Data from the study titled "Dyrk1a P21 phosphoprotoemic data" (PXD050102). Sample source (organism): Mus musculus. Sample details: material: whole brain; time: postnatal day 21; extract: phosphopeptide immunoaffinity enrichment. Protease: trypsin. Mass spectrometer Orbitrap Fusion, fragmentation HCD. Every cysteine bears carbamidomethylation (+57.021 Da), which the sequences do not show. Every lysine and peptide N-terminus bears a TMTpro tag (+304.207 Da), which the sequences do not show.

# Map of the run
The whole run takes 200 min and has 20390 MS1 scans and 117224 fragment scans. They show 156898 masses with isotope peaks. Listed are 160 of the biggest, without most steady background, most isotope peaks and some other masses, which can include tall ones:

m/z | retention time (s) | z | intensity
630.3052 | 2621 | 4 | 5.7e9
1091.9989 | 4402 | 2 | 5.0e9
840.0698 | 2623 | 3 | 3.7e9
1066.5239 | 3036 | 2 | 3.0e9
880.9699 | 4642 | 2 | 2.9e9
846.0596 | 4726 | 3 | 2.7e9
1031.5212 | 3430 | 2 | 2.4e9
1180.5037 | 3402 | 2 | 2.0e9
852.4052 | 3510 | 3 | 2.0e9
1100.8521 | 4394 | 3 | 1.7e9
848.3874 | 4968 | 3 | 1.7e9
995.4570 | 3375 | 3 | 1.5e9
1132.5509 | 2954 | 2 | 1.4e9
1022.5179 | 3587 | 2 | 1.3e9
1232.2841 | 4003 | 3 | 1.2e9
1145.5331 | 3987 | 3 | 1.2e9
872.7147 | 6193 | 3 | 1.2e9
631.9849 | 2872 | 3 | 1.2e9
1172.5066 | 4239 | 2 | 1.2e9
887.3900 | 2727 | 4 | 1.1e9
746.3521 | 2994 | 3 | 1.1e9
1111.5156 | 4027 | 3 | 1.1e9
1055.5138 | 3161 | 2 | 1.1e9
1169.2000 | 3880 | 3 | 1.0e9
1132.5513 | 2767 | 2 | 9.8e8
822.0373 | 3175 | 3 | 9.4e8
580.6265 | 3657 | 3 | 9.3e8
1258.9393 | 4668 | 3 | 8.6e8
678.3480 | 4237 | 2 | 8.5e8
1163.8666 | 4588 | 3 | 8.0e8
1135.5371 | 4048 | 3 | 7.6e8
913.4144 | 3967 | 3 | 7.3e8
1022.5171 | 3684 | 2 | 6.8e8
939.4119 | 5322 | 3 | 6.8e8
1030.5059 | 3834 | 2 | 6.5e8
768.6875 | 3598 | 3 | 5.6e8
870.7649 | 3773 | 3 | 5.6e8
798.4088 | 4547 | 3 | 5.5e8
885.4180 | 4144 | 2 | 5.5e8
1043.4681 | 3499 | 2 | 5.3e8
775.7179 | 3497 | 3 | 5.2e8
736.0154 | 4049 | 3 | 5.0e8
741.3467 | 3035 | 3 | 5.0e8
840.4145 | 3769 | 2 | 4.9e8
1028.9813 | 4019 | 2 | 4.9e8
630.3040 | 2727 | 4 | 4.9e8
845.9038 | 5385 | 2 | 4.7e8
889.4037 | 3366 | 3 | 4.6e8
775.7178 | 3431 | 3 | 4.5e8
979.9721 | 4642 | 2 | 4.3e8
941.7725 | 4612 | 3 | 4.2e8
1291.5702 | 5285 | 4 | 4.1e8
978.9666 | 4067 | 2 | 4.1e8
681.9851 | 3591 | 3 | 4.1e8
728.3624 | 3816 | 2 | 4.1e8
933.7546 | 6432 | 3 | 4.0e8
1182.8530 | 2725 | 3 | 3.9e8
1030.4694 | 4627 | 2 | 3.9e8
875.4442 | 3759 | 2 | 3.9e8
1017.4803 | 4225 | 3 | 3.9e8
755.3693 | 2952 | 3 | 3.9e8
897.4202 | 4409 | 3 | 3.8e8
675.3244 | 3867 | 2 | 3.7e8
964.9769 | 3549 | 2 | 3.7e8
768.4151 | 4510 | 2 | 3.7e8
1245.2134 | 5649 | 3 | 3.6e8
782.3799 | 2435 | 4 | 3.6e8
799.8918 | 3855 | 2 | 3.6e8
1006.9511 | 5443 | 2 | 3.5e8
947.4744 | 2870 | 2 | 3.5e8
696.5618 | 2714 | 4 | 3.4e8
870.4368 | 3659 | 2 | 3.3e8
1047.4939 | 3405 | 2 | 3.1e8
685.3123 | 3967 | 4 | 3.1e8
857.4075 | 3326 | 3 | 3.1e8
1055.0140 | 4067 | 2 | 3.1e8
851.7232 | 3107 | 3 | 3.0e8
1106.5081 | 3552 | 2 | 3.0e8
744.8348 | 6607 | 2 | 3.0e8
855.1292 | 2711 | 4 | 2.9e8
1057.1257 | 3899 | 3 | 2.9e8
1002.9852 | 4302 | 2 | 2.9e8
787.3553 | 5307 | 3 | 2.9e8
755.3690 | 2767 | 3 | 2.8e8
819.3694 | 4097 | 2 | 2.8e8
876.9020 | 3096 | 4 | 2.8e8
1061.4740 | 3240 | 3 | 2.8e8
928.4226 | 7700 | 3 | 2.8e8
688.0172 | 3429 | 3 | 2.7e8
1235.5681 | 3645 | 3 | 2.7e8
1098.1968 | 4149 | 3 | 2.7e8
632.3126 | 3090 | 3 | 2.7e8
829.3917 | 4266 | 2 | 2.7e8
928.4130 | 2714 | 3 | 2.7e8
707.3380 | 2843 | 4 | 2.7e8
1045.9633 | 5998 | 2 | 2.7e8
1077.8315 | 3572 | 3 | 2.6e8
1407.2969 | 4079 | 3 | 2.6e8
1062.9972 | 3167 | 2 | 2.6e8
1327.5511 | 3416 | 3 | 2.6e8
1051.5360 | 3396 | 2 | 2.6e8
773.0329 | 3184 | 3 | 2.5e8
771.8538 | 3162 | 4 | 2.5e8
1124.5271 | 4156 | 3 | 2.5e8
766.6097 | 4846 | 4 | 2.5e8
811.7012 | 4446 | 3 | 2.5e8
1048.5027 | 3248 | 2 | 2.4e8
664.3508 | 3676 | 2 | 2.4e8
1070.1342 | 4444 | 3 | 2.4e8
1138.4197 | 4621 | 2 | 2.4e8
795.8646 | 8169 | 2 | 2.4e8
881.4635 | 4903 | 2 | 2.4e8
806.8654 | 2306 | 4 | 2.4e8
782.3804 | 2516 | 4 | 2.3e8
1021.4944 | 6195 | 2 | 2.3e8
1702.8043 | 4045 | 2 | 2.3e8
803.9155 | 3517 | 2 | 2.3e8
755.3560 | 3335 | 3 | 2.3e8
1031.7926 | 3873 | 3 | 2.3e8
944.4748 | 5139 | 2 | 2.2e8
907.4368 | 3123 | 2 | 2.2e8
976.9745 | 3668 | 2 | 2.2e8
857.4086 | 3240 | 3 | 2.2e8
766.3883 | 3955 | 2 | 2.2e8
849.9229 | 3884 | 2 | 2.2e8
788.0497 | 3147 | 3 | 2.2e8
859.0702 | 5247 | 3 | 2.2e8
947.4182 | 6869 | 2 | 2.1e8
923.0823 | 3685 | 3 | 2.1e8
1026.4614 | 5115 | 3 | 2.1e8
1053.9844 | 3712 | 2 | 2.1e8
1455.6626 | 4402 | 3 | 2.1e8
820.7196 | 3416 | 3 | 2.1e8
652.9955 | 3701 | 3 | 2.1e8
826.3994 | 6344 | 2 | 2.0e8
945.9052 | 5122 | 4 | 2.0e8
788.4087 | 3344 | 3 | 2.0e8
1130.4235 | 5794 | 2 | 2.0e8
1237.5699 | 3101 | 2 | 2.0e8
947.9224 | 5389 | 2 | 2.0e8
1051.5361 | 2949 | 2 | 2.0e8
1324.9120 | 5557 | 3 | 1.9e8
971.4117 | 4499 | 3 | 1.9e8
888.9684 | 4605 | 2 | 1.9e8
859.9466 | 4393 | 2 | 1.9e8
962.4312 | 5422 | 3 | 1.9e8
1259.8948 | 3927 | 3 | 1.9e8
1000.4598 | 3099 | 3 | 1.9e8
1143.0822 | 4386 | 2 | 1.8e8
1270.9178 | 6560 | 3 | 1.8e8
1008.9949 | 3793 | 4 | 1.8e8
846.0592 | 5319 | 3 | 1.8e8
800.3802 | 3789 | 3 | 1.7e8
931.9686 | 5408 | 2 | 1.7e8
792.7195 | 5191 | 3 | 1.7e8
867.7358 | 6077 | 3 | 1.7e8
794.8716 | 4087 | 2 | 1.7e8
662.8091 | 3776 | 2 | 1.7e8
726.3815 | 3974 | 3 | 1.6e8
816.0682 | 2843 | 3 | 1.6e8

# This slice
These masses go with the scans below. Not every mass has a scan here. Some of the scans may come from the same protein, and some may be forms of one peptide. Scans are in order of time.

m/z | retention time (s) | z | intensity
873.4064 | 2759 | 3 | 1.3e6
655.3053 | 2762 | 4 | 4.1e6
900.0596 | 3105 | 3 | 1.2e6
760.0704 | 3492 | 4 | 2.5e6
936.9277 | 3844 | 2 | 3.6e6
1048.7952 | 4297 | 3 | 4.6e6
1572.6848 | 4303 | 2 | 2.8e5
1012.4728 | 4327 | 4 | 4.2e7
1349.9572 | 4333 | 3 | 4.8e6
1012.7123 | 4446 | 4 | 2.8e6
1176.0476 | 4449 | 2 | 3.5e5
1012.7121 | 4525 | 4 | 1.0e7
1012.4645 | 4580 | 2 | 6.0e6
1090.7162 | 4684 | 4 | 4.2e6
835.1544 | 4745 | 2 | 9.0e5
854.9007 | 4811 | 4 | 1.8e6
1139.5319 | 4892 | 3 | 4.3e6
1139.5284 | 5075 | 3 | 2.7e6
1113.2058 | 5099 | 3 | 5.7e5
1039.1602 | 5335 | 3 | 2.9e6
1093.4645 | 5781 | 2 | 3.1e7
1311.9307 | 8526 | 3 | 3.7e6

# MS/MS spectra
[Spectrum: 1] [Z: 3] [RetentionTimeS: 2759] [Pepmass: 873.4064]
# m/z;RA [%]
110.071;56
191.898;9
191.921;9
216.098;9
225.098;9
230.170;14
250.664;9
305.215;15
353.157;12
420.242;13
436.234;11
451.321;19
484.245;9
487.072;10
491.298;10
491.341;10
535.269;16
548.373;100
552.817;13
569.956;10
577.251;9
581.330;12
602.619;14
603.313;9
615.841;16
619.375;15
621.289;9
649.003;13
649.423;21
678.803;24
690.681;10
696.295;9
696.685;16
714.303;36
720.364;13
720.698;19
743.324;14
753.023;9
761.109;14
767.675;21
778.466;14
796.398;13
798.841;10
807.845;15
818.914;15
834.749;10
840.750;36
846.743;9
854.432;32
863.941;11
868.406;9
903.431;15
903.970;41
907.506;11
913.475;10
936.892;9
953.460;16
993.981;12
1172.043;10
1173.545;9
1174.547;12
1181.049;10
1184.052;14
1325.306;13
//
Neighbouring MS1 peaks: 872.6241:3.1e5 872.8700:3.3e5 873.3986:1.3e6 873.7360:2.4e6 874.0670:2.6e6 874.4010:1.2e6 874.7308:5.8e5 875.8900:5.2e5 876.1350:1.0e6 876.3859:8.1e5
Annotated peaks: [(110.071, "imm H"), (216.098, "int SGA"), (305.215, "tag ion"), (353.157, "int HSGA"), (420.242, "b1"), (535.269, "b2"), (552.817, "b4 2+"), (577.251, "y6"), (581.330, "b5 2+"), (615.841, "b6-H3PO4 2+"), (696.295, "y7-H2O"), (714.303, "y7"), (818.914, "b9-H3PO4 2+"), (840.750, "p-H3PO4 3+"), (854.432, "b10-H3PO4 2+"), (903.431, "b10 2+"), (903.970, "b11-H3PO4 2+")]
Best match: DDKHGS[Phospho]YENAVHSGALDD
Posterior probability: 99%
Next best: none found
From: T-complex protein 1 subunit alpha (Tcp1, P11983)

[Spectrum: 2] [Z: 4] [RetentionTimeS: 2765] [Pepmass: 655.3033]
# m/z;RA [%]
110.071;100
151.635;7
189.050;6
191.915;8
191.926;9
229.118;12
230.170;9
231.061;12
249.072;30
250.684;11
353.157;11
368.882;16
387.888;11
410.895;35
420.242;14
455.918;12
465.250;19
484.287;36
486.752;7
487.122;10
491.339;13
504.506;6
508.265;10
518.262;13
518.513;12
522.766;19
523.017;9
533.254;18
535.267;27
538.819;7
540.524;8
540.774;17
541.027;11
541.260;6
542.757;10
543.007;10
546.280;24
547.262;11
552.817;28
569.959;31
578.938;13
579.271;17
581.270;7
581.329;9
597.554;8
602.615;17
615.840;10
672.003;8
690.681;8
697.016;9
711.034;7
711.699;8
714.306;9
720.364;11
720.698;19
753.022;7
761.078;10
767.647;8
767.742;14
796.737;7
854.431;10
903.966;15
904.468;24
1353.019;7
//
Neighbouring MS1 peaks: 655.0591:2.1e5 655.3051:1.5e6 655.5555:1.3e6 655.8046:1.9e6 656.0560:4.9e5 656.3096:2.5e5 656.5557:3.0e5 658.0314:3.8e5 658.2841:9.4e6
The same neutral mass as scan 1, at another charge and at about the same time. The peaks in common include scan 1's b1, b2, b4 2+, b5 2+ and y7.
Annotated peaks: [(110.071, "imm H"), (231.061, "y2-H2O"), (249.072, "y2"), (353.157, "int HSGA"), (368.882, "b4 3+"), (387.888, "b5 3+"), (420.242, "b1"), (484.287, "b3 2+"), (535.267, "b2"), (552.817, "b4 2+"), (578.938, "b9 3+"), (579.271, "b9 3+ 13C"), (581.329, "b5 2+"), (602.615, "b10 3+"), (615.840, "b6-H3PO4 2+"), (714.306, "y7"), (753.022, "b15 3+"), (854.431, "b10-H3PO4 2+"), (903.966, "b11-H3PO4 2+"), (904.468, "b11-H3PO4 2+ 13C")]
Best match: DDKHGS[Phospho]YENAVHSGALDD
Posterior probability: 99%
Next best: none found
From: T-complex protein 1 subunit alpha (Tcp1, P11983)

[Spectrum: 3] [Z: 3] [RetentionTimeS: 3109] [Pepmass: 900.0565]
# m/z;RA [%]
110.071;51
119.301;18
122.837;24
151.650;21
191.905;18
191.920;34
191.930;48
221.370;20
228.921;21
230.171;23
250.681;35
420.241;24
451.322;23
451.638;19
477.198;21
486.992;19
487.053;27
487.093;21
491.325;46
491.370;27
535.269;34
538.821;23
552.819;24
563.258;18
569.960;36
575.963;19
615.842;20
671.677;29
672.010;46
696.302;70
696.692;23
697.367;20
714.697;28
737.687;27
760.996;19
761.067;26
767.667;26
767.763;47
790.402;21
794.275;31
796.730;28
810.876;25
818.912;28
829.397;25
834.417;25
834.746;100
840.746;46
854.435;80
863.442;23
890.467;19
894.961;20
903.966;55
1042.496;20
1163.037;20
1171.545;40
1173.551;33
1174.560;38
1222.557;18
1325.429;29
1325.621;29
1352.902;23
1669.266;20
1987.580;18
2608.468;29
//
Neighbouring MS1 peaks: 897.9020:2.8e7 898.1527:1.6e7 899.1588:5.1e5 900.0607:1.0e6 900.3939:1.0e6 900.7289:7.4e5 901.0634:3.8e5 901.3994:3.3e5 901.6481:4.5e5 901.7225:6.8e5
Relative to scan 1, the neutral mass is about 79.95 Da heavier. Recurring here: scan 1's b1, b2 and b4 2+.
Annotated peaks: [(110.071, "imm H"), (420.241, "b1"), (535.269, "b2"), (552.819, "b4 2+"), (615.842, "b6-H3PO4 2+"), (696.302, "y7-H3PO4"), (697.367, "b7-H3PO4 2+"), (794.275, "y7"), (810.876, "b8 2+"), (818.912, "b9-H3PO4 2+"), (854.435, "b10-H3PO4 2+"), (903.966, "b11-H3PO4 2+")]
Best match: DDKHGS[Phospho]YENAVHS[Phospho]GALDD
Posterior probability: 99%
Next best: none found
From: T-complex protein 1 subunit alpha (Tcp1, P11983)

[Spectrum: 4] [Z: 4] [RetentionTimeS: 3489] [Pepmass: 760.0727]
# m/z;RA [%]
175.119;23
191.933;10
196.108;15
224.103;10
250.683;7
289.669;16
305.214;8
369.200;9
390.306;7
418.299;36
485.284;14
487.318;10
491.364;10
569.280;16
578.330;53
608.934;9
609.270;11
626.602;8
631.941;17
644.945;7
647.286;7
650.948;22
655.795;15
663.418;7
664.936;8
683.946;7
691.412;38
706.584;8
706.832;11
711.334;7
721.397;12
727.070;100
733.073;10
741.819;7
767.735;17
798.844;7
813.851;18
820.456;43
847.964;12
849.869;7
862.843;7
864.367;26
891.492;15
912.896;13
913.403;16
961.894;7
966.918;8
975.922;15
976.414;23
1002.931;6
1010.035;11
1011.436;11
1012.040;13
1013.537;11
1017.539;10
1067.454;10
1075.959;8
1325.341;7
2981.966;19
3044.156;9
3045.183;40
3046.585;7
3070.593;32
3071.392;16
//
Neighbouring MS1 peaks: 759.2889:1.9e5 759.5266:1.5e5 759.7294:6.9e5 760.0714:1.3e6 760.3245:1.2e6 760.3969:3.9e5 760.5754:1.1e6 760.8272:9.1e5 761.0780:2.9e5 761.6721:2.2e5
Annotated peaks: [(175.119, "y1"), (305.214, "tag ion"), (369.200, "y3"), (390.306, "a1"), (418.299, "b1"), (569.280, "y5"), (578.330, "b2"), (655.795, "y12-H3PO4 2+"), (663.418, "a3"), (691.412, "b3"), (741.819, "y14-H3PO4 2+"), (813.851, "y16-H3PO4 2+"), (820.456, "b4"), (862.843, "y16 2+"), (864.367, "y17-H3PO4 2+"), (891.492, "b5"), (912.896, "y18-H3PO4 2+"), (913.403, "y18-H3PO4 2+ 13C"), (961.894, "y18 2+"), (1017.539, "b7-H3PO4")]
Best match: ICLEAGS[Phospho]PTGSGDQSS[Phospho]RGEDAEGHR
Posterior probability: 50%
Next best: ICLEAGS[Phospho]PTGSGDQS[Phospho]SRGEDAEGHR (prob. 50%)
The peaks do not settle the modification site.
From: APC membrane recruitment protein 2 (Amer2, Q8CCJ4)

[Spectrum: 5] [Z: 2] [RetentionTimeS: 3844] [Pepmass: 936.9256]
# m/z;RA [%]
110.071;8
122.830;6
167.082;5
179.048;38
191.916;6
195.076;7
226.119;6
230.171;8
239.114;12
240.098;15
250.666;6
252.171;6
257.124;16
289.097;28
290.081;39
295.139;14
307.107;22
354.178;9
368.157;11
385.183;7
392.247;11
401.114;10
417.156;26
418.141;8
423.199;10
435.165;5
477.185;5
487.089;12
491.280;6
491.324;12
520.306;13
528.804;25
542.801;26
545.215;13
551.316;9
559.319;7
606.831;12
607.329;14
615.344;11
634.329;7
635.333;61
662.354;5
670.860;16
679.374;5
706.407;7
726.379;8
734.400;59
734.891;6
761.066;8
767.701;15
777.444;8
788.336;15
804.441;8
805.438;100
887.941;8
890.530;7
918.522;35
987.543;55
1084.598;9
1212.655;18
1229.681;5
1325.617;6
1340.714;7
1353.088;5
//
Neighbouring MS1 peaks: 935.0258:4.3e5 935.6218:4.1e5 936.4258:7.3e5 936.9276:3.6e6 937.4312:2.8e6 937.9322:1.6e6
Annotated peaks: [(179.048, "y1"), (226.119, "int PQ"), (257.124, "int QQ"), (289.097, "y2-H2O"), (290.081, "y2-NH3"), (307.107, "y2"), (354.178, "int PQQ"), (385.183, "int QQQ"), (392.247, "b1"), (417.156, "y3-H2O"), (418.141, "y3-NH3"), (435.165, "y3"), (520.306, "b2"), (545.215, "y4-H2O"), (635.333, "b3"), (706.407, "a4"), (734.400, "b4"), (777.444, "a5"), (788.336, "y6"), (805.438, "b5"), (887.941, "p-H3PO4 2+"), (890.530, "a6"), (918.522, "b6"), (987.543, "b7-H3PO4"), (1084.598, "b8-H3PO4"), (1212.655, "b9-H3PO4"), (1340.714, "b10-H3PO4")]
Best match: SQDVAIS[Phospho]PQQQQC
Posterior probability: 99%
Next best: none found
From: Enhancer of mRNA-decapping protein 3 (Edc3, Q8K2D3)

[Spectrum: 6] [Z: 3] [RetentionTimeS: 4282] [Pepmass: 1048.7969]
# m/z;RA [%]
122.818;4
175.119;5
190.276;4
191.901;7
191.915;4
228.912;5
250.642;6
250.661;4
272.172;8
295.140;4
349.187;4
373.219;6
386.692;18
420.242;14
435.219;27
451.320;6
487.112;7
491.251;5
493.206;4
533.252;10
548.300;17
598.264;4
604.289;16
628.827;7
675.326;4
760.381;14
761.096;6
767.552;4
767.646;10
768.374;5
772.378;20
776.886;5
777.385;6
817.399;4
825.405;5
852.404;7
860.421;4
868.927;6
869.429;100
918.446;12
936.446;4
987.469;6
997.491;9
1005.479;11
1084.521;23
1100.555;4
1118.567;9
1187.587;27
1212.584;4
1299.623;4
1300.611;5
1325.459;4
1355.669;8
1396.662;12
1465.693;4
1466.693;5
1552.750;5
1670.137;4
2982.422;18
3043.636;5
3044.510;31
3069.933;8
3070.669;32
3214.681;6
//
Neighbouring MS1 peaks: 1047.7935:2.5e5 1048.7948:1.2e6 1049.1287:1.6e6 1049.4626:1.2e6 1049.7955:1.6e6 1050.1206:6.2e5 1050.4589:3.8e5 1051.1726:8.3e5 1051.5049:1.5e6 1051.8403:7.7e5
Annotated peaks: [(175.119, "y1"), (272.172, "y2"), (373.219, "y3"), (386.692, "y7 2+"), (420.242, "b1"), (435.219, "y8 2+"), (533.252, "y4"), (548.300, "b2"), (598.264, "int PPAACT"), (604.289, "y5"), (675.326, "y6"), (760.381, "b4"), (772.378, "y7"), (817.399, "b5"), (852.404, "y8-NH3"), (869.429, "y8"), (918.446, "b6"), (987.469, "b7-H2O"), (997.491, "y9"), (1005.479, "b7"), (1084.521, "y10"), (1100.555, "b8-H2O"), (1118.567, "b8"), (1187.587, "b9-H3PO4"), (1212.584, "y11"), (1299.623, "y12"), (1355.669, "b11-H3PO4"), (1396.662, "y13"), (1465.693, "y14-H3PO4"), (1466.693, "y14-H3PO4 13C")]
Best match: DQPDGTSLS[Phospho]PAQS[Phospho]PSQSQPPAACTPR
Posterior probability: 99%
Next best: none found
From: Myosin phosphatase Rho-interacting protein (Mprip, P97434)

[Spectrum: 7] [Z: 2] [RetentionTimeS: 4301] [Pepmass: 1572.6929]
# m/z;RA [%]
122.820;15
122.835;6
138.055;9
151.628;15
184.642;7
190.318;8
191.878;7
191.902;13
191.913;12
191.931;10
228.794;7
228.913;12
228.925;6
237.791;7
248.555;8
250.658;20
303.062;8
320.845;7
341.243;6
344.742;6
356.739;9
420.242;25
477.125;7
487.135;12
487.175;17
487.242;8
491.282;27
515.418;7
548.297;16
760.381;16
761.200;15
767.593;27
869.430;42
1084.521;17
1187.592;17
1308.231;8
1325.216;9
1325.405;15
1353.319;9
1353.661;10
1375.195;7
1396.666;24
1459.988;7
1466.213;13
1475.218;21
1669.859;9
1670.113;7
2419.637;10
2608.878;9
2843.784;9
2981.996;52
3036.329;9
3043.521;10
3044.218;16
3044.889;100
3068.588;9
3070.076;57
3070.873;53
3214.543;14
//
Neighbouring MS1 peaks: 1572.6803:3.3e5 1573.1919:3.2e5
Same neutral mass as scan 6, in a different charge state and at about the same time. Recurring here: that scan's b1, b2, b4, y8, y10 and y13.
Annotated peaks: [(420.242, "b1"), (548.297, "b2"), (760.381, "b4"), (869.430, "y8"), (1084.521, "y10"), (1187.592, "b9-H3PO4"), (1396.666, "y13")]
Best match: DQPDGTSLS[Phospho]PAQS[Phospho]PSQSQPPAACTPR
Posterior probability: 50%
Next best: DQPDGTS[Phospho]LSPAQS[Phospho]PSQSQPPAACTPR (prob. 20%); DQPDGT[Phospho]SLSPAQS[Phospho]PSQSQPPAACTPR (prob. 15%)
The peaks do not settle the modification site.
From: Myosin phosphatase Rho-interacting protein (Mprip, P97434)

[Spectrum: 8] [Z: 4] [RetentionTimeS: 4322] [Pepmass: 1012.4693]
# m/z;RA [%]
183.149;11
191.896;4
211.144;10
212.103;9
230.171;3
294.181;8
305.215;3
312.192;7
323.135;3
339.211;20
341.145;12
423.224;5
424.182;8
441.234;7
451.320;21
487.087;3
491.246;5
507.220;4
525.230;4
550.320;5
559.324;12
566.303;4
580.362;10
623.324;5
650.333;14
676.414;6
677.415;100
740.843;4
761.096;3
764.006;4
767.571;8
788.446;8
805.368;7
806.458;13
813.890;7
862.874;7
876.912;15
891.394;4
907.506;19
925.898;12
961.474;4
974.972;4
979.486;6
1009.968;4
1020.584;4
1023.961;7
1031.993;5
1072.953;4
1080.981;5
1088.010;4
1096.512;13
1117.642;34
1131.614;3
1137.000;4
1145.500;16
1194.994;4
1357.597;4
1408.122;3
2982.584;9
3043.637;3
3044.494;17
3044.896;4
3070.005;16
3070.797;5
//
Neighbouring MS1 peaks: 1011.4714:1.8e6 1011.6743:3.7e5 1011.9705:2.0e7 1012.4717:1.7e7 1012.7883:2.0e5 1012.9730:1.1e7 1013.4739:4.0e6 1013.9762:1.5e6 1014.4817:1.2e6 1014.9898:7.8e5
Annotated peaks: [(183.149, "int PL-CO"), (211.144, "int PL"), (212.103, "int PN"), (294.181, "int TPL-H2O"), (305.215, "tag ion"), (312.192, "int TPL"), (323.135, "int NEP-H2O"), (339.211, "y3 2+"), (341.145, "int NEP"), (441.234, "int PLTE"), (451.320, "y1"), (550.320, "y7-H2O 2+"), (559.324, "y7 2+"), (566.303, "b7-H3PO4 2+"), (580.362, "y2"), (623.324, "b8-H3PO4 2+"), (650.333, "b3"), (677.415, "y3"), (740.843, "b9 2+"), (788.446, "y4-H2O"), (805.368, "b10 2+"), (806.458, "y4"), (813.890, "b11-H3PO4 2+"), (862.874, "b11 2+"), (891.394, "b12 2+"), (907.506, "y5"), (925.898, "b13-H3PO4 2+"), (1020.584, "y6"), (1023.961, "b15-H3PO4 2+"), (1072.953, "b15 2+"), (1080.981, "b16-H3PO4 2+"), (1117.642, "y7"), (1145.500, "b17-H3PO4 2+")]
Best match: TEDERIT[Phospho]NHEDGS[Phospho]PVNEPNETTPLTEPEK
Posterior probability: 98%
Next best: none found
From: Neural cell adhesion molecule 2 (Ncam2, O35136)

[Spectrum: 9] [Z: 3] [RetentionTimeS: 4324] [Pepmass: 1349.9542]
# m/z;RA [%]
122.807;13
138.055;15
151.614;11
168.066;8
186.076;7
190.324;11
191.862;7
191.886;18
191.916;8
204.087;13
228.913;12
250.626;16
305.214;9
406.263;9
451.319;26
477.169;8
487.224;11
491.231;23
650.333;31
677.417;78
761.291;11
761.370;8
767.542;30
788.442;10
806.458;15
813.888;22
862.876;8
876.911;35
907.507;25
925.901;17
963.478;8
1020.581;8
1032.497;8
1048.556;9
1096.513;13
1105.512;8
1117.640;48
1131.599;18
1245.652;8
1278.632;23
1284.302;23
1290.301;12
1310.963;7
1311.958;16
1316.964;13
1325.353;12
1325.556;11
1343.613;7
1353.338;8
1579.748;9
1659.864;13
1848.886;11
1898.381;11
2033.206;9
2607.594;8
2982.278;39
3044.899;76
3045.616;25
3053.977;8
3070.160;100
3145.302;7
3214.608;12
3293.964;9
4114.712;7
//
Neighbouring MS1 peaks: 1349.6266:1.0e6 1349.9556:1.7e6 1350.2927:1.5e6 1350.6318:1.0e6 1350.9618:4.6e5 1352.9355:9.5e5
Annotated peaks: [(305.214, "tag ion"), (406.263, "b1"), (451.319, "y1"), (650.333, "b3"), (677.417, "y3"), (761.370, "b4-H2O"), (788.442, "y4-H2O"), (806.458, "y4"), (813.888, "b11-H3PO4 2+"), (862.876, "b11 2+"), (907.507, "y5"), (925.901, "b13-H3PO4 2+"), (1020.581, "y6"), (1048.556, "b6"), (1117.640, "y7"), (1131.599, "b7-H3PO4"), (1245.652, "b8-H3PO4"), (1316.964, "p-H3PO4 3+"), (1343.613, "b8"), (1659.864, "y12"), (2982.278, "y23-NH3")]
Best match: TEDERIT[Phospho]NHEDGS[Phospho]PVNEPNETTPLTEPEK selected as M+1
Posterior probability: 85%
Next best: TEDERIT[Phospho]NHEDGS[Phospho]PVN[Deamidated]EPNETTPLTEPEK (prob. 10%)
Deamidation and a 13C precursor both add about 1 Da.
From: Neural cell adhesion molecule 2 (Ncam2, O35136)

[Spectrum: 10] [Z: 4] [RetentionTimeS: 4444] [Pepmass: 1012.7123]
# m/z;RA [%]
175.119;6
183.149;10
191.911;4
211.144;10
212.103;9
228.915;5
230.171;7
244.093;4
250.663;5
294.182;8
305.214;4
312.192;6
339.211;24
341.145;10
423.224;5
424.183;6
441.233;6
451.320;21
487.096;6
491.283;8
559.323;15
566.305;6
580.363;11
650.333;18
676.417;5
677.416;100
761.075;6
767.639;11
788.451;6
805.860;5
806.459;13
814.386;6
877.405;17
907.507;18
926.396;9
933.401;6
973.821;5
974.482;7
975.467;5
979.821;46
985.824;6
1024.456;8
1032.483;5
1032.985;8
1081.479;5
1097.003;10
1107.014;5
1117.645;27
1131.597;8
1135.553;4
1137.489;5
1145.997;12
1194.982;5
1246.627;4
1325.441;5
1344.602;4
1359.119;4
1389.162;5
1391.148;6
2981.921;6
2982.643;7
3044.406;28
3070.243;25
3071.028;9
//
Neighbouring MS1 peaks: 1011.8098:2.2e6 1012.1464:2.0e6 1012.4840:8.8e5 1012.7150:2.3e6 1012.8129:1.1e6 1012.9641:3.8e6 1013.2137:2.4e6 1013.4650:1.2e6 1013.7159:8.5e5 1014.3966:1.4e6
Annotated peaks: [(183.149, "int PL-CO"), (211.144, "int PL"), (212.103, "int PN"), (244.093, "int NE"), (294.182, "int PLT-H2O"), (305.214, "tag ion"), (312.192, "int PLT"), (339.211, "y3 2+"), (341.145, "int NEP"), (441.233, "int PLTE"), (451.320, "y1"), (559.323, "y7 2+"), (566.305, "b7-H2O 2+"), (580.363, "y2"), (650.333, "b3"), (677.416, "y3"), (788.451, "y4-H2O"), (806.459, "y4"), (814.386, "b11-NH3 2+"), (907.507, "y5"), (926.396, "b13-NH3 2+"), (1024.456, "b15-NH3 2+"), (1032.985, "y15-NH3 2+"), (1081.479, "b16-NH3 2+"), (1117.645, "y7"), (1131.597, "b7-H2O"), (1145.997, "b17-NH3 2+"), (1246.627, "b8-NH3")]
Best match: TEDERITNHEDGS[Phospho]PVNEPNETT[Phospho]PLTEPEK selected as M+1
Posterior probability: 35%
Next best: TEDERIT[Phospho]NHEDGS[Phospho]PVNEPNETTPLTEPEK selected as M+1 (prob. 25%); TEDERITNHEDGS[Phospho]PVNEPNET[Phospho]TPLTEPEK selected as M+1 (prob. 5%); TEDERITN[Deamidated]HEDGSPVNEPNET[Phospho]T[Phospho]PLTEPEK (prob. 5%)
From: Neural cell adhesion molecule 2 (Ncam2, O35136), if the peptide is right

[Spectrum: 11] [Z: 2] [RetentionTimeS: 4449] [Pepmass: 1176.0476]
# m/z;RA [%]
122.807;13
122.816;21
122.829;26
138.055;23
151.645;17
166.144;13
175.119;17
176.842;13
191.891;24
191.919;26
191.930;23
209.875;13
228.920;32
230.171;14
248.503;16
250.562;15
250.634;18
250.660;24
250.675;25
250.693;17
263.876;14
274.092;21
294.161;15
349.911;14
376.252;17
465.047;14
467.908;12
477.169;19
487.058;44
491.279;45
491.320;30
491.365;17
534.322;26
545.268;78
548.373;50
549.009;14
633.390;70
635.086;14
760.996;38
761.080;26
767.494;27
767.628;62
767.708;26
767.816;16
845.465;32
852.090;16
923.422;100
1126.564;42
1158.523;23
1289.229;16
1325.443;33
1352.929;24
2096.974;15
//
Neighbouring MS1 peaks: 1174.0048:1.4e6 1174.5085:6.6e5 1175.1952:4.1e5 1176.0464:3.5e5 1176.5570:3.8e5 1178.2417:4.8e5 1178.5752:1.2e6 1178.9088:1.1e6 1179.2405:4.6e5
Annotated peaks: [(175.119, "y1"), (376.252, "b1"), (534.322, "b3"), (545.268, "y5"), (633.390, "b4"), (845.465, "b6"), (923.422, "y9-H3PO4")]
Best match: ASAVPDPSSVDPPS[Phospho]DPSADR
Posterior probability: 60%
Next best: ASAVPDPS[Phospho]SVDPPSDPSADR (prob. 5%)
The peaks do not settle the modification site.
From: APC membrane recruitment protein 2 (Amer2, Q8CCJ4), if the peptide is right

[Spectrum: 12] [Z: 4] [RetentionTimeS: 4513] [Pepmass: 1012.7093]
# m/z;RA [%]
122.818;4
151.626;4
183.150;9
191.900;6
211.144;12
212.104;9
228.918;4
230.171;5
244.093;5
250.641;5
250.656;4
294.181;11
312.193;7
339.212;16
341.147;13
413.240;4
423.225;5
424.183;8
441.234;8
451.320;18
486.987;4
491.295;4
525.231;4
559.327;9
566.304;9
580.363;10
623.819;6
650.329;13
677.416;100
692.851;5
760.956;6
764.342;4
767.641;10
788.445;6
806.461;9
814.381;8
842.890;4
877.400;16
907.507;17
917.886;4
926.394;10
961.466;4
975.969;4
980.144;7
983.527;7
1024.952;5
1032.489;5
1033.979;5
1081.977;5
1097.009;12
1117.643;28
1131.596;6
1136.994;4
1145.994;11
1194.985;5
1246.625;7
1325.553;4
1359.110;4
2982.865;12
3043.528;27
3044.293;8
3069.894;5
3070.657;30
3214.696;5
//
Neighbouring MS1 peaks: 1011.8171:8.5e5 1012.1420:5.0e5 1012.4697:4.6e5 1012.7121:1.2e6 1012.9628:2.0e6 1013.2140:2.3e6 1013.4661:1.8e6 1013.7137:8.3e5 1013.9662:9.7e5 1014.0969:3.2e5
Compared with scan 8, the neutral mass is about 0.96 Da heavier. Recurring here: that scan's y1, y2, y3, y3 2+, y4, y5, y7 and y7 2+.
Annotated peaks: [(183.150, "int PL-CO"), (211.144, "int PL"), (212.104, "int PN"), (244.093, "int NE"), (294.181, "int TPL-H2O"), (312.193, "int TPL"), (339.212, "y3 2+"), (341.147, "int NEP"), (413.240, "int TPLT"), (441.234, "int PLTE"), (451.320, "y1"), (559.327, "y7 2+"), (566.304, "b7-H3PO4 2+"), (580.363, "y2"), (623.819, "b8-H3PO4 2+"), (650.329, "b3"), (677.416, "y3"), (788.445, "y4-H2O"), (806.461, "y4"), (814.381, "b11-H3PO4 2+"), (842.890, "b12-H3PO4 2+"), (907.507, "y5"), (926.394, "b13-H2O 2+"), (1024.952, "b15-NH3 2+"), (1032.489, "y15-H2O 2+"), (1117.643, "y7"), (1131.596, "b7-H3PO4"), (1145.994, "b17-H2O 2+"), (1246.625, "b8-H3PO4")]
Best match: TEDERIT[Phospho]N[Deamidated]HEDGSPVNEPNET[Phospho]TPLTEPEK
Posterior probability: 90%
Next best: none found
From: Neural cell adhesion molecule 2 (Ncam2, O35136)

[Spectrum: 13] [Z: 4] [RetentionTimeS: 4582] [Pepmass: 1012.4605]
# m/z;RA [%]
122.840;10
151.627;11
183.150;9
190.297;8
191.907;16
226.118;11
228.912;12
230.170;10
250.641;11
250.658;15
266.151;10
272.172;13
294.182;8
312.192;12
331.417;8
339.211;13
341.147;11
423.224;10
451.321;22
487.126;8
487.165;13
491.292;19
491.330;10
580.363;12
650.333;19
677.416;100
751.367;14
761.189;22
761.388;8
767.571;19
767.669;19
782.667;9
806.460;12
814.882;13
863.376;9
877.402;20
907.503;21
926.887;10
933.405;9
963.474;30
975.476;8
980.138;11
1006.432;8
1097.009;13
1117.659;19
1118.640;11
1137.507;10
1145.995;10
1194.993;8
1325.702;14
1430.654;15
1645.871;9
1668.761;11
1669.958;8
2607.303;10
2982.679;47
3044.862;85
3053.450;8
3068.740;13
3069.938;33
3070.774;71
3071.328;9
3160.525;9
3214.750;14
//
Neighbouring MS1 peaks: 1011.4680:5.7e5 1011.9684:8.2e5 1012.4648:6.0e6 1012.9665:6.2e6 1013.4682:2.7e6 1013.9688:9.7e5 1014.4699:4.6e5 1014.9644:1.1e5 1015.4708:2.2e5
Annotated peaks: [(294.182, "int PLT-H2O"), (312.192, "int PLT"), (339.211, "y3 2+"), (341.147, "int NEP"), (451.321, "y1"), (580.363, "y2"), (650.333, "b3"), (677.416, "y3"), (806.460, "y4"), (907.503, "y5"), (1145.995, "b17-NH3 2+")]
Best match: TEDERITNHEDGS[Phospho]PVNEPNETT[Phospho]PLTEPEK
Posterior probability: 45%
Next best: TEDERIT[Phospho]NHEDGS[Phospho]PVNEPNETTPLTEPEK (prob. 20%); TEDERITNHEDGS[Phospho]PVNEPNET[Phospho]TPLTEPEK (prob. 10%); TEDERITNHEDGSPVNEPNET[Phospho]T[Phospho]PLTEPEK (prob. 5%)
The peaks do not settle the modification site.
From: Neural cell adhesion molecule 2 (Ncam2, O35136)

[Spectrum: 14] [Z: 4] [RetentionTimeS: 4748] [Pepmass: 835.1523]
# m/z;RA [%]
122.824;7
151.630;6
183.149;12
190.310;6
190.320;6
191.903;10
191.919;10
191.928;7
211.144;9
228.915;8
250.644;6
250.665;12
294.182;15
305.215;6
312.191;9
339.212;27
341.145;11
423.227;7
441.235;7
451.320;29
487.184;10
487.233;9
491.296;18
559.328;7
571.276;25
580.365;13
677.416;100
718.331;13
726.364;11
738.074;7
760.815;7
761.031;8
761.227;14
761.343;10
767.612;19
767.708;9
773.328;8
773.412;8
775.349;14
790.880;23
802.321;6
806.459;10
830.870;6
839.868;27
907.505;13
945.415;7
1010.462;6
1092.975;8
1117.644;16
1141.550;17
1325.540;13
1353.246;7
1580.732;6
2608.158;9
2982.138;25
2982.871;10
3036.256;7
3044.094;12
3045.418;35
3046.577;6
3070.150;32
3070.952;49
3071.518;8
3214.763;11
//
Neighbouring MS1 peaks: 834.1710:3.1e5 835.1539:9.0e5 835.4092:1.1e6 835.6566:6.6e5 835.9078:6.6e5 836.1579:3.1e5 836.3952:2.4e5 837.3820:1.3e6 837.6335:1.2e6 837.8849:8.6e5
Against scan 12, the neutral mass is about 710.23 Da lighter. The peaks in common include that scan's y1, y2, y3, y3 2+, y4, y5, y7 and y7 2+.
Annotated peaks: [(183.149, "int PL-CO"), (211.144, "int PL"), (294.182, "int TPL-H2O"), (305.215, "tag ion"), (312.191, "int TPL"), (339.212, "y3 2+"), (341.145, "int NEP"), (441.235, "int PLTE"), (451.320, "y1"), (559.328, "y7 2+"), (571.276, "b8-H3PO4 2+"), (580.365, "y2"), (677.416, "y3"), (718.331, "b10 2+"), (726.364, "b11-H3PO4 2+"), (773.412, "y11-NH3 2+"), (775.349, "b11 2+"), (790.880, "b12-H3PO4 2+"), (806.459, "y4"), (830.870, "b12-H2O 2+"), (839.868, "b12 2+"), (907.505, "y5"), (945.415, "b14 2+"), (1117.644, "y7"), (1141.550, "b8-H3PO4")]
Best match: IT[Phospho]N[Deamidated]HEDGSPVNEPNETTPLTEPEK
Posterior probability: 90%
Next best: none found
From: Neural cell adhesion molecule 2 (Ncam2, O35136)

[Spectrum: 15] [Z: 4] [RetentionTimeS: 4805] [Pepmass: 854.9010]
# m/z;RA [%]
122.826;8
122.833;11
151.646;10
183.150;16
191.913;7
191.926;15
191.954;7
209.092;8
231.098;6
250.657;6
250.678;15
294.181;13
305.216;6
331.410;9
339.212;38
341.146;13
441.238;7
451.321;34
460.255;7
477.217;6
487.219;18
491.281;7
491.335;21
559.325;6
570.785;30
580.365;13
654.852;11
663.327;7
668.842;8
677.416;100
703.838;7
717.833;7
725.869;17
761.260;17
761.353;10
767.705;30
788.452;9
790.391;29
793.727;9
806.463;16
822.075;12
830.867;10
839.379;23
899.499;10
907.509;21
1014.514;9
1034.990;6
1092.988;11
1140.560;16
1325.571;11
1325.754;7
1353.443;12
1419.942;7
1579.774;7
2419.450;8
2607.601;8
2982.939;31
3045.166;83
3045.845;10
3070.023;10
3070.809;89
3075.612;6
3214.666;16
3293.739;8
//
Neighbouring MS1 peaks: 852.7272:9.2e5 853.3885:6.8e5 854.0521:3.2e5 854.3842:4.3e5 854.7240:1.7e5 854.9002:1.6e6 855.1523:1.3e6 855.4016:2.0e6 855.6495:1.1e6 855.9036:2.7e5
Compared with scan 14, this peptide measures about 78.99 Da heavier. Recurring here: scan 14's y1, y2, y3, y3 2+, y4, y5 and y7 2+.
Annotated peaks: [(305.216, "tag ion"), (339.212, "y3 2+"), (341.146, "int NEP"), (441.238, "b5-H2O 2+"), (451.321, "y1"), (559.325, "y7 2+"), (570.785, "b8-H3PO4 2+"), (580.365, "y2"), (668.842, "b10-H3PO4 2+"), (677.416, "y3"), (717.833, "b10 2+"), (725.869, "b11-H3PO4 2+"), (788.452, "y4-H2O"), (790.391, "b12-H3PO4 2+"), (806.463, "y4"), (830.867, "b12-NH3 2+"), (839.379, "b12 2+"), (899.499, "b5"), (907.509, "y5"), (1014.514, "b6"), (1140.560, "b8-H3PO4"), (1579.774, "b12-H3PO4")]
Best match: ITNHEDGS[Phospho]PVNEPNETT[Phospho]PLTEPEK
Posterior probability: 80%
Next best: ITNHEDGS[Phospho]PVNEPNET[Phospho]TPLTEPEK (prob. 20%)
The peaks do not settle the modification site.
From: Neural cell adhesion molecule 2 (Ncam2, O35136)

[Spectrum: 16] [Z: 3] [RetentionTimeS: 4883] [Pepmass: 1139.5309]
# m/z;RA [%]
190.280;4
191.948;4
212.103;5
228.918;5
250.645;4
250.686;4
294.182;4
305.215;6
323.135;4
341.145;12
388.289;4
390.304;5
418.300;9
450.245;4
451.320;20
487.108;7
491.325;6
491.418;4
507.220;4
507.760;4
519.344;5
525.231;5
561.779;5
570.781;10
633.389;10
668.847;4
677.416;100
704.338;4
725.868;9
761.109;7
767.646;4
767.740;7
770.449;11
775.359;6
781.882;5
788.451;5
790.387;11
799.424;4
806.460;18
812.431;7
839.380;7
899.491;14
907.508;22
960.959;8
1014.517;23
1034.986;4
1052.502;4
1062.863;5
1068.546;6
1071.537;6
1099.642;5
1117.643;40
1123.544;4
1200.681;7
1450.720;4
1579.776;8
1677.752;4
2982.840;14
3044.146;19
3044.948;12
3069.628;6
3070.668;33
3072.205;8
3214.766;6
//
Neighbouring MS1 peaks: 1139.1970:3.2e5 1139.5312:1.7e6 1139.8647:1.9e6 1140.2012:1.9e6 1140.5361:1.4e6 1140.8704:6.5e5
Relative to scan 14, the neutral mass is about 78.99 Da heavier. The peaks in common include scan 14's y1, y3, y4, y5 and y7.
Annotated peaks: [(212.103, "int PN"), (305.215, "tag ion"), (323.135, "int NEP-H2O"), (341.145, "int NEP"), (390.304, "a1"), (418.300, "b1"), (450.245, "b5 2+"), (451.320, "y1"), (507.760, "b6 2+"), (519.344, "b2"), (570.781, "b8-H3PO4 2+"), (633.389, "b3"), (668.847, "b10-H3PO4 2+"), (677.416, "y3"), (725.868, "b11-H3PO4 2+"), (770.449, "b4"), (788.451, "y4-H2O"), (790.387, "b12-H3PO4 2+"), (806.460, "y4"), (839.380, "b12 2+"), (899.491, "b5"), (907.508, "y5"), (1014.517, "b6"), (1071.537, "b7"), (1099.642, "y7-H2O"), (1117.643, "y7"), (1200.681, "y8-H3PO4"), (1450.720, "b11-H3PO4"), (1579.776, "b12-H3PO4"), (1677.752, "b12")]
Best match: ITNHEDGS[Phospho]PVNEPNETT[Phospho]PLTEPEK
Posterior probability: 95%
Next best: none found
From: Neural cell adhesion molecule 2 (Ncam2, O35136)

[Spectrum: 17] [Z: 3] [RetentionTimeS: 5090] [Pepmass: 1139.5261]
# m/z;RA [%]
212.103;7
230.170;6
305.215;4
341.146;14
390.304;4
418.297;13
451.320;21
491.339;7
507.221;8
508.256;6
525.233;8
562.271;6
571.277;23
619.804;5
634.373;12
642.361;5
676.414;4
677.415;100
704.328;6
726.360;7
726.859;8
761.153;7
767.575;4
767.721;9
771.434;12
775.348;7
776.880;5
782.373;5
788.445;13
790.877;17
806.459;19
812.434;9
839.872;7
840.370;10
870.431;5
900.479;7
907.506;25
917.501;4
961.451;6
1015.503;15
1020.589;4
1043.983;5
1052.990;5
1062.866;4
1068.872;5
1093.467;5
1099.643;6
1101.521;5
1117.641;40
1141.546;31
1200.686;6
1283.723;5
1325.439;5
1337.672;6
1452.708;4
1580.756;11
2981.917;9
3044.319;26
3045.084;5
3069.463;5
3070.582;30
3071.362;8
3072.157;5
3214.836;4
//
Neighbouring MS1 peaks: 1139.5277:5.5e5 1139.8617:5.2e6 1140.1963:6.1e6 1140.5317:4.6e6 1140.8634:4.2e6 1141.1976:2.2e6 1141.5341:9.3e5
Same precursor as scan 16, but 3 min later. A modification may sit on another residue here, which would move the fragments between the two sites. Recurring here: that scan's b1, y1, y3, y4, y5 and y7.
Annotated peaks: [(212.103, "int PN"), (305.215, "tag ion"), (341.146, "int NEP"), (390.304, "a1"), (418.297, "b1"), (451.320, "y1"), (571.277, "b8-NH3 2+"), (619.804, "b9-NH3 2+"), (677.415, "y3"), (726.360, "b11-NH3 2+"), (726.859, "b11-NH3 2+ 13C"), (788.445, "y4-H2O"), (790.877, "b12-NH3 2+"), (806.459, "y4"), (907.506, "y5"), (1020.589, "y6"), (1117.641, "y7"), (1141.546, "b8-NH3"), (1200.686, "y8-H3PO4"), (1337.672, "b10-NH3"), (1580.756, "b12-NH3")]
Best match: ITNHEDGSPVNEPNET[Phospho]T[Phospho]PLTEPEK
Posterior probability: 65%
Next best: ITNHEDGS[Phospho]PVNEPNETT[Phospho]PLTEPEK (prob. 20%)
The peaks do not settle the modification site.
From: Neural cell adhesion molecule 2 (Ncam2, O35136)

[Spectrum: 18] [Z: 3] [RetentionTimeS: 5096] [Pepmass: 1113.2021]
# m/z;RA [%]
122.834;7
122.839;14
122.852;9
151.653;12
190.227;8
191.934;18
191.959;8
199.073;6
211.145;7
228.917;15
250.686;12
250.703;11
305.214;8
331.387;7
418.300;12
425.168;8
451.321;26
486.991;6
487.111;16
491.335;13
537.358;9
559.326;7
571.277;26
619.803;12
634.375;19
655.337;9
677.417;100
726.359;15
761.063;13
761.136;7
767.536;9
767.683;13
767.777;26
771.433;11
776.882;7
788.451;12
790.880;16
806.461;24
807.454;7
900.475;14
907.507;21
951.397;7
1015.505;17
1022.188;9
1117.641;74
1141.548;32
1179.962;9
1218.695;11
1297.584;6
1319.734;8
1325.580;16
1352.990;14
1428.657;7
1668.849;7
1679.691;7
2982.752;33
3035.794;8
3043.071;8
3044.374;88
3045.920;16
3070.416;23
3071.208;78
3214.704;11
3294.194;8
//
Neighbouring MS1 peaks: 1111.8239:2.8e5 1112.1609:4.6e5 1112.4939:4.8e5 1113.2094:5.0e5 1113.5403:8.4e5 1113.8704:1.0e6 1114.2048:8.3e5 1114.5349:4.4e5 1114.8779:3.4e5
The same neutral mass as scan 14, at another charge, but 6 min later. Shared peaks include scan 14's y1, y3, y4, y5, y7 and y7 2+.
Annotated peaks: [(305.214, "tag ion"), (418.300, "b1"), (451.321, "y1"), (559.326, "y7 2+"), (571.277, "b8-H3PO4 2+"), (619.803, "b9-H3PO4 2+"), (677.417, "y3"), (726.359, "b11-H3PO4 2+"), (788.451, "y4-H2O"), (790.880, "b12-H3PO4 2+"), (806.461, "y4"), (907.507, "y5"), (1117.641, "y7"), (1141.548, "b8-H3PO4"), (1218.695, "y8"), (1319.734, "y9")]
Best match: IT[Phospho]N[Deamidated]HEDGSPVNEPNETTPLTEPEK
Posterior probability: 90%
Next best: none found
From: Neural cell adhesion molecule 2 (Ncam2, O35136)

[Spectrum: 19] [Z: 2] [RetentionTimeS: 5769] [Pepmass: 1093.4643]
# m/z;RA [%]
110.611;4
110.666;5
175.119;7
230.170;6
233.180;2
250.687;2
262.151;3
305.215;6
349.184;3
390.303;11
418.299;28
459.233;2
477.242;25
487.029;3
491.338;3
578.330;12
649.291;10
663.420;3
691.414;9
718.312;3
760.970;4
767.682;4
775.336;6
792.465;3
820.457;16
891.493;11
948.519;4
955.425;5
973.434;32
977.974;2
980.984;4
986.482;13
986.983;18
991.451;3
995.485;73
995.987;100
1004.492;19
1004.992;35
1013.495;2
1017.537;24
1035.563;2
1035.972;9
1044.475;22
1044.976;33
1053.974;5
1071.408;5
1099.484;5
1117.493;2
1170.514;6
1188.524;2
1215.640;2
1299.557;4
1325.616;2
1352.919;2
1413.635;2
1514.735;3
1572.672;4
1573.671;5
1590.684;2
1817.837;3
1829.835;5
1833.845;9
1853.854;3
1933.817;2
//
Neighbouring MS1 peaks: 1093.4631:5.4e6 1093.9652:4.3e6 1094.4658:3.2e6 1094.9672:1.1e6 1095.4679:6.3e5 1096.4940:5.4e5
Annotated peaks: [(175.119, "y1"), (262.151, "y2"), (305.215, "tag ion"), (349.184, "y3"), (390.303, "a1"), (418.299, "b1"), (459.233, "y4-H2O"), (477.242, "y4"), (578.330, "b2"), (649.291, "y6"), (663.420, "a3"), (691.414, "b3"), (718.312, "y7-H3PO4"), (775.336, "y8-H3PO4"), (792.465, "a4"), (820.457, "b4"), (891.493, "b5"), (948.519, "b6"), (973.434, "y10-H3PO4"), (1017.537, "b7-H3PO4"), (1044.475, "p-H3PO4 2+"), (1044.976, "p-H3PO4 2+ 13C"), (1071.408, "y10"), (1215.640, "b9-H3PO4")]
Best match: ICLEAGS[Phospho]PTGS[Phospho]GDQSSR
Posterior probability: 99%
Next best: none found
From: APC membrane recruitment protein 2 (Amer2, Q8CCJ4)

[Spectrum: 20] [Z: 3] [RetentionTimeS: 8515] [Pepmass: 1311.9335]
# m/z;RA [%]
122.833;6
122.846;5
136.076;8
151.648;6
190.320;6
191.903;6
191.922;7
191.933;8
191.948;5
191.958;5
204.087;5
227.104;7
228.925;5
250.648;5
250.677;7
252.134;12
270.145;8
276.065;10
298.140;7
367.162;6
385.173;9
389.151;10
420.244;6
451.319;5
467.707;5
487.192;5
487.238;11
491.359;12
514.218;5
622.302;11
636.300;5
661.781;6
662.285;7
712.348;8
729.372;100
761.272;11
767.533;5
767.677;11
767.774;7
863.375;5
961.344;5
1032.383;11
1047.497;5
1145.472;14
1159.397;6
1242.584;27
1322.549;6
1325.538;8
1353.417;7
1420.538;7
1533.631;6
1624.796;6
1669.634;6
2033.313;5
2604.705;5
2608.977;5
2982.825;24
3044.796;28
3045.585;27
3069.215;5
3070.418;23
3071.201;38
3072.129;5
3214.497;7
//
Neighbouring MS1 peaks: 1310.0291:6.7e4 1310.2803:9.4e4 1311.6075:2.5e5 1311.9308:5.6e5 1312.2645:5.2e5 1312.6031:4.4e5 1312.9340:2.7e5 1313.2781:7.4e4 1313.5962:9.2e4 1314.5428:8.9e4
Annotated peaks: [(136.076, "imm Y"), (252.134, "int PAT-H2O"), (270.145, "int PAT"), (298.140, "int PEA"), (385.173, "int PEAS"), (389.151, "int LCD"), (420.244, "b1"), (514.218, "int PATED"), (622.302, "b3"), (712.348, "y6-NH3"), (729.372, "y6"), (863.375, "b6-H3PO4"), (961.344, "b6"), (1032.383, "b7"), (1047.497, "b8-H3PO4"), (1145.472, "b8"), (1242.584, "y11"), (1322.549, "b10-H3PO4"), (1420.538, "b10"), (1533.631, "b11"), (1624.796, "y15"), (3070.418, "y28-NH3")]
Best match: DSDS[Phospho]GDALCDLYVEPEASPATLPATEDPPCLSR selected as M+1
Posterior probability: 85%
Next best: none found
From: APC membrane recruitment protein 2 (Amer2, Q8CCJ4)

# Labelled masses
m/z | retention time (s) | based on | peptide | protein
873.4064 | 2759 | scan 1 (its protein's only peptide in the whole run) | DDKHGS[Phospho]YENAVHSGALDD | Tcp1 (rests on one peptide)
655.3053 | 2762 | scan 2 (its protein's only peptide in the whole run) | DDKHGS[Phospho]YENAVHSGALDD | Tcp1 (rests on one peptide)
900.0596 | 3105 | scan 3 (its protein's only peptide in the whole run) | DDKHGS[Phospho]YENAVHS[Phospho]GALDD | Tcp1 (rests on one peptide)
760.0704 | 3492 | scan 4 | ICLEAGS[Phospho]PTGSGDQSS[Phospho]RGEDAEGHR (site uncertain) | Amer2
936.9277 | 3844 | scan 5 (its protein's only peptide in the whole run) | SQDVAIS[Phospho]PQQQQC | Edc3 (rests on one peptide)
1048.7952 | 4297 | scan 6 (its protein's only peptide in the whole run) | DQPDGTSLS[Phospho]PAQS[Phospho]PSQSQPPAACTPR | Mprip (rests on one peptide)
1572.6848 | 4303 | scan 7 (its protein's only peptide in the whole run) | DQPDGTSLS[Phospho]PAQS[Phospho]PSQSQPPAACTPR (site uncertain) | Mprip (rests on one peptide)
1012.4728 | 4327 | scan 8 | TEDERIT[Phospho]NHEDGS[Phospho]PVNEPNETTPLTEPEK | Ncam2
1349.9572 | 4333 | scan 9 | TEDERIT[Phospho]NHEDGS[Phospho]PVNEPNETTPLTEPEK selected as M+1 | Ncam2
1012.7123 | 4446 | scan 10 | TEDERITNHEDGS[Phospho]PVNEPNETT[Phospho]PLTEPEK selected as M+1 (only a guess) | Ncam2, if the peptide is right
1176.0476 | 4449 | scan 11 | ASAVPDPSSVDPPS[Phospho]DPSADR (uncertain) | Amer2, if the peptide is right
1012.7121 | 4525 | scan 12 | TEDERIT[Phospho]N[Deamidated]HEDGSPVNEPNET[Phospho]TPLTEPEK | Ncam2
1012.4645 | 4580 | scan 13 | TEDERITNHEDGS[Phospho]PVNEPNETT[Phospho]PLTEPEK (site uncertain) | Ncam2
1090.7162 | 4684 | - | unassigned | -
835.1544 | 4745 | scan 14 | IT[Phospho]N[Deamidated]HEDGSPVNEPNETTPLTEPEK | Ncam2
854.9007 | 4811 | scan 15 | ITNHEDGS[Phospho]PVNEPNETT[Phospho]PLTEPEK (site uncertain) | Ncam2
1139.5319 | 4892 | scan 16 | ITNHEDGS[Phospho]PVNEPNETT[Phospho]PLTEPEK | Ncam2
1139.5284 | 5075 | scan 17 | ITNHEDGSPVNEPNET[Phospho]T[Phospho]PLTEPEK (site uncertain) | Ncam2
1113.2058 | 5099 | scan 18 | IT[Phospho]N[Deamidated]HEDGSPVNEPNETTPLTEPEK | Ncam2
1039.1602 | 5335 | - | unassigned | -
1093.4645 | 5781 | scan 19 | ICLEAGS[Phospho]PTGS[Phospho]GDQSSR | Amer2
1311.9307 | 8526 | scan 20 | DSDS[Phospho]GDALCDLYVEPEASPATLPATEDPPCLSR selected as M+1 | Amer2

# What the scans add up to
- Scans 4, 19 and 20: 3 peptides of APC membrane recruitment protein 2 (Amer2, Q8CCJ4). These scans cover residues 274-298 and 552-584 of its 672 residues. Scan 11 may belong here too.
- Scans 8, 9, 12, 13, 14, 15, 16, 17 and 18: 2 peptides of Neural cell adhesion molecule 2 (Ncam2, O35136). These scans cover residues 774-802 of its 837 residues. Scan 10 may belong here too.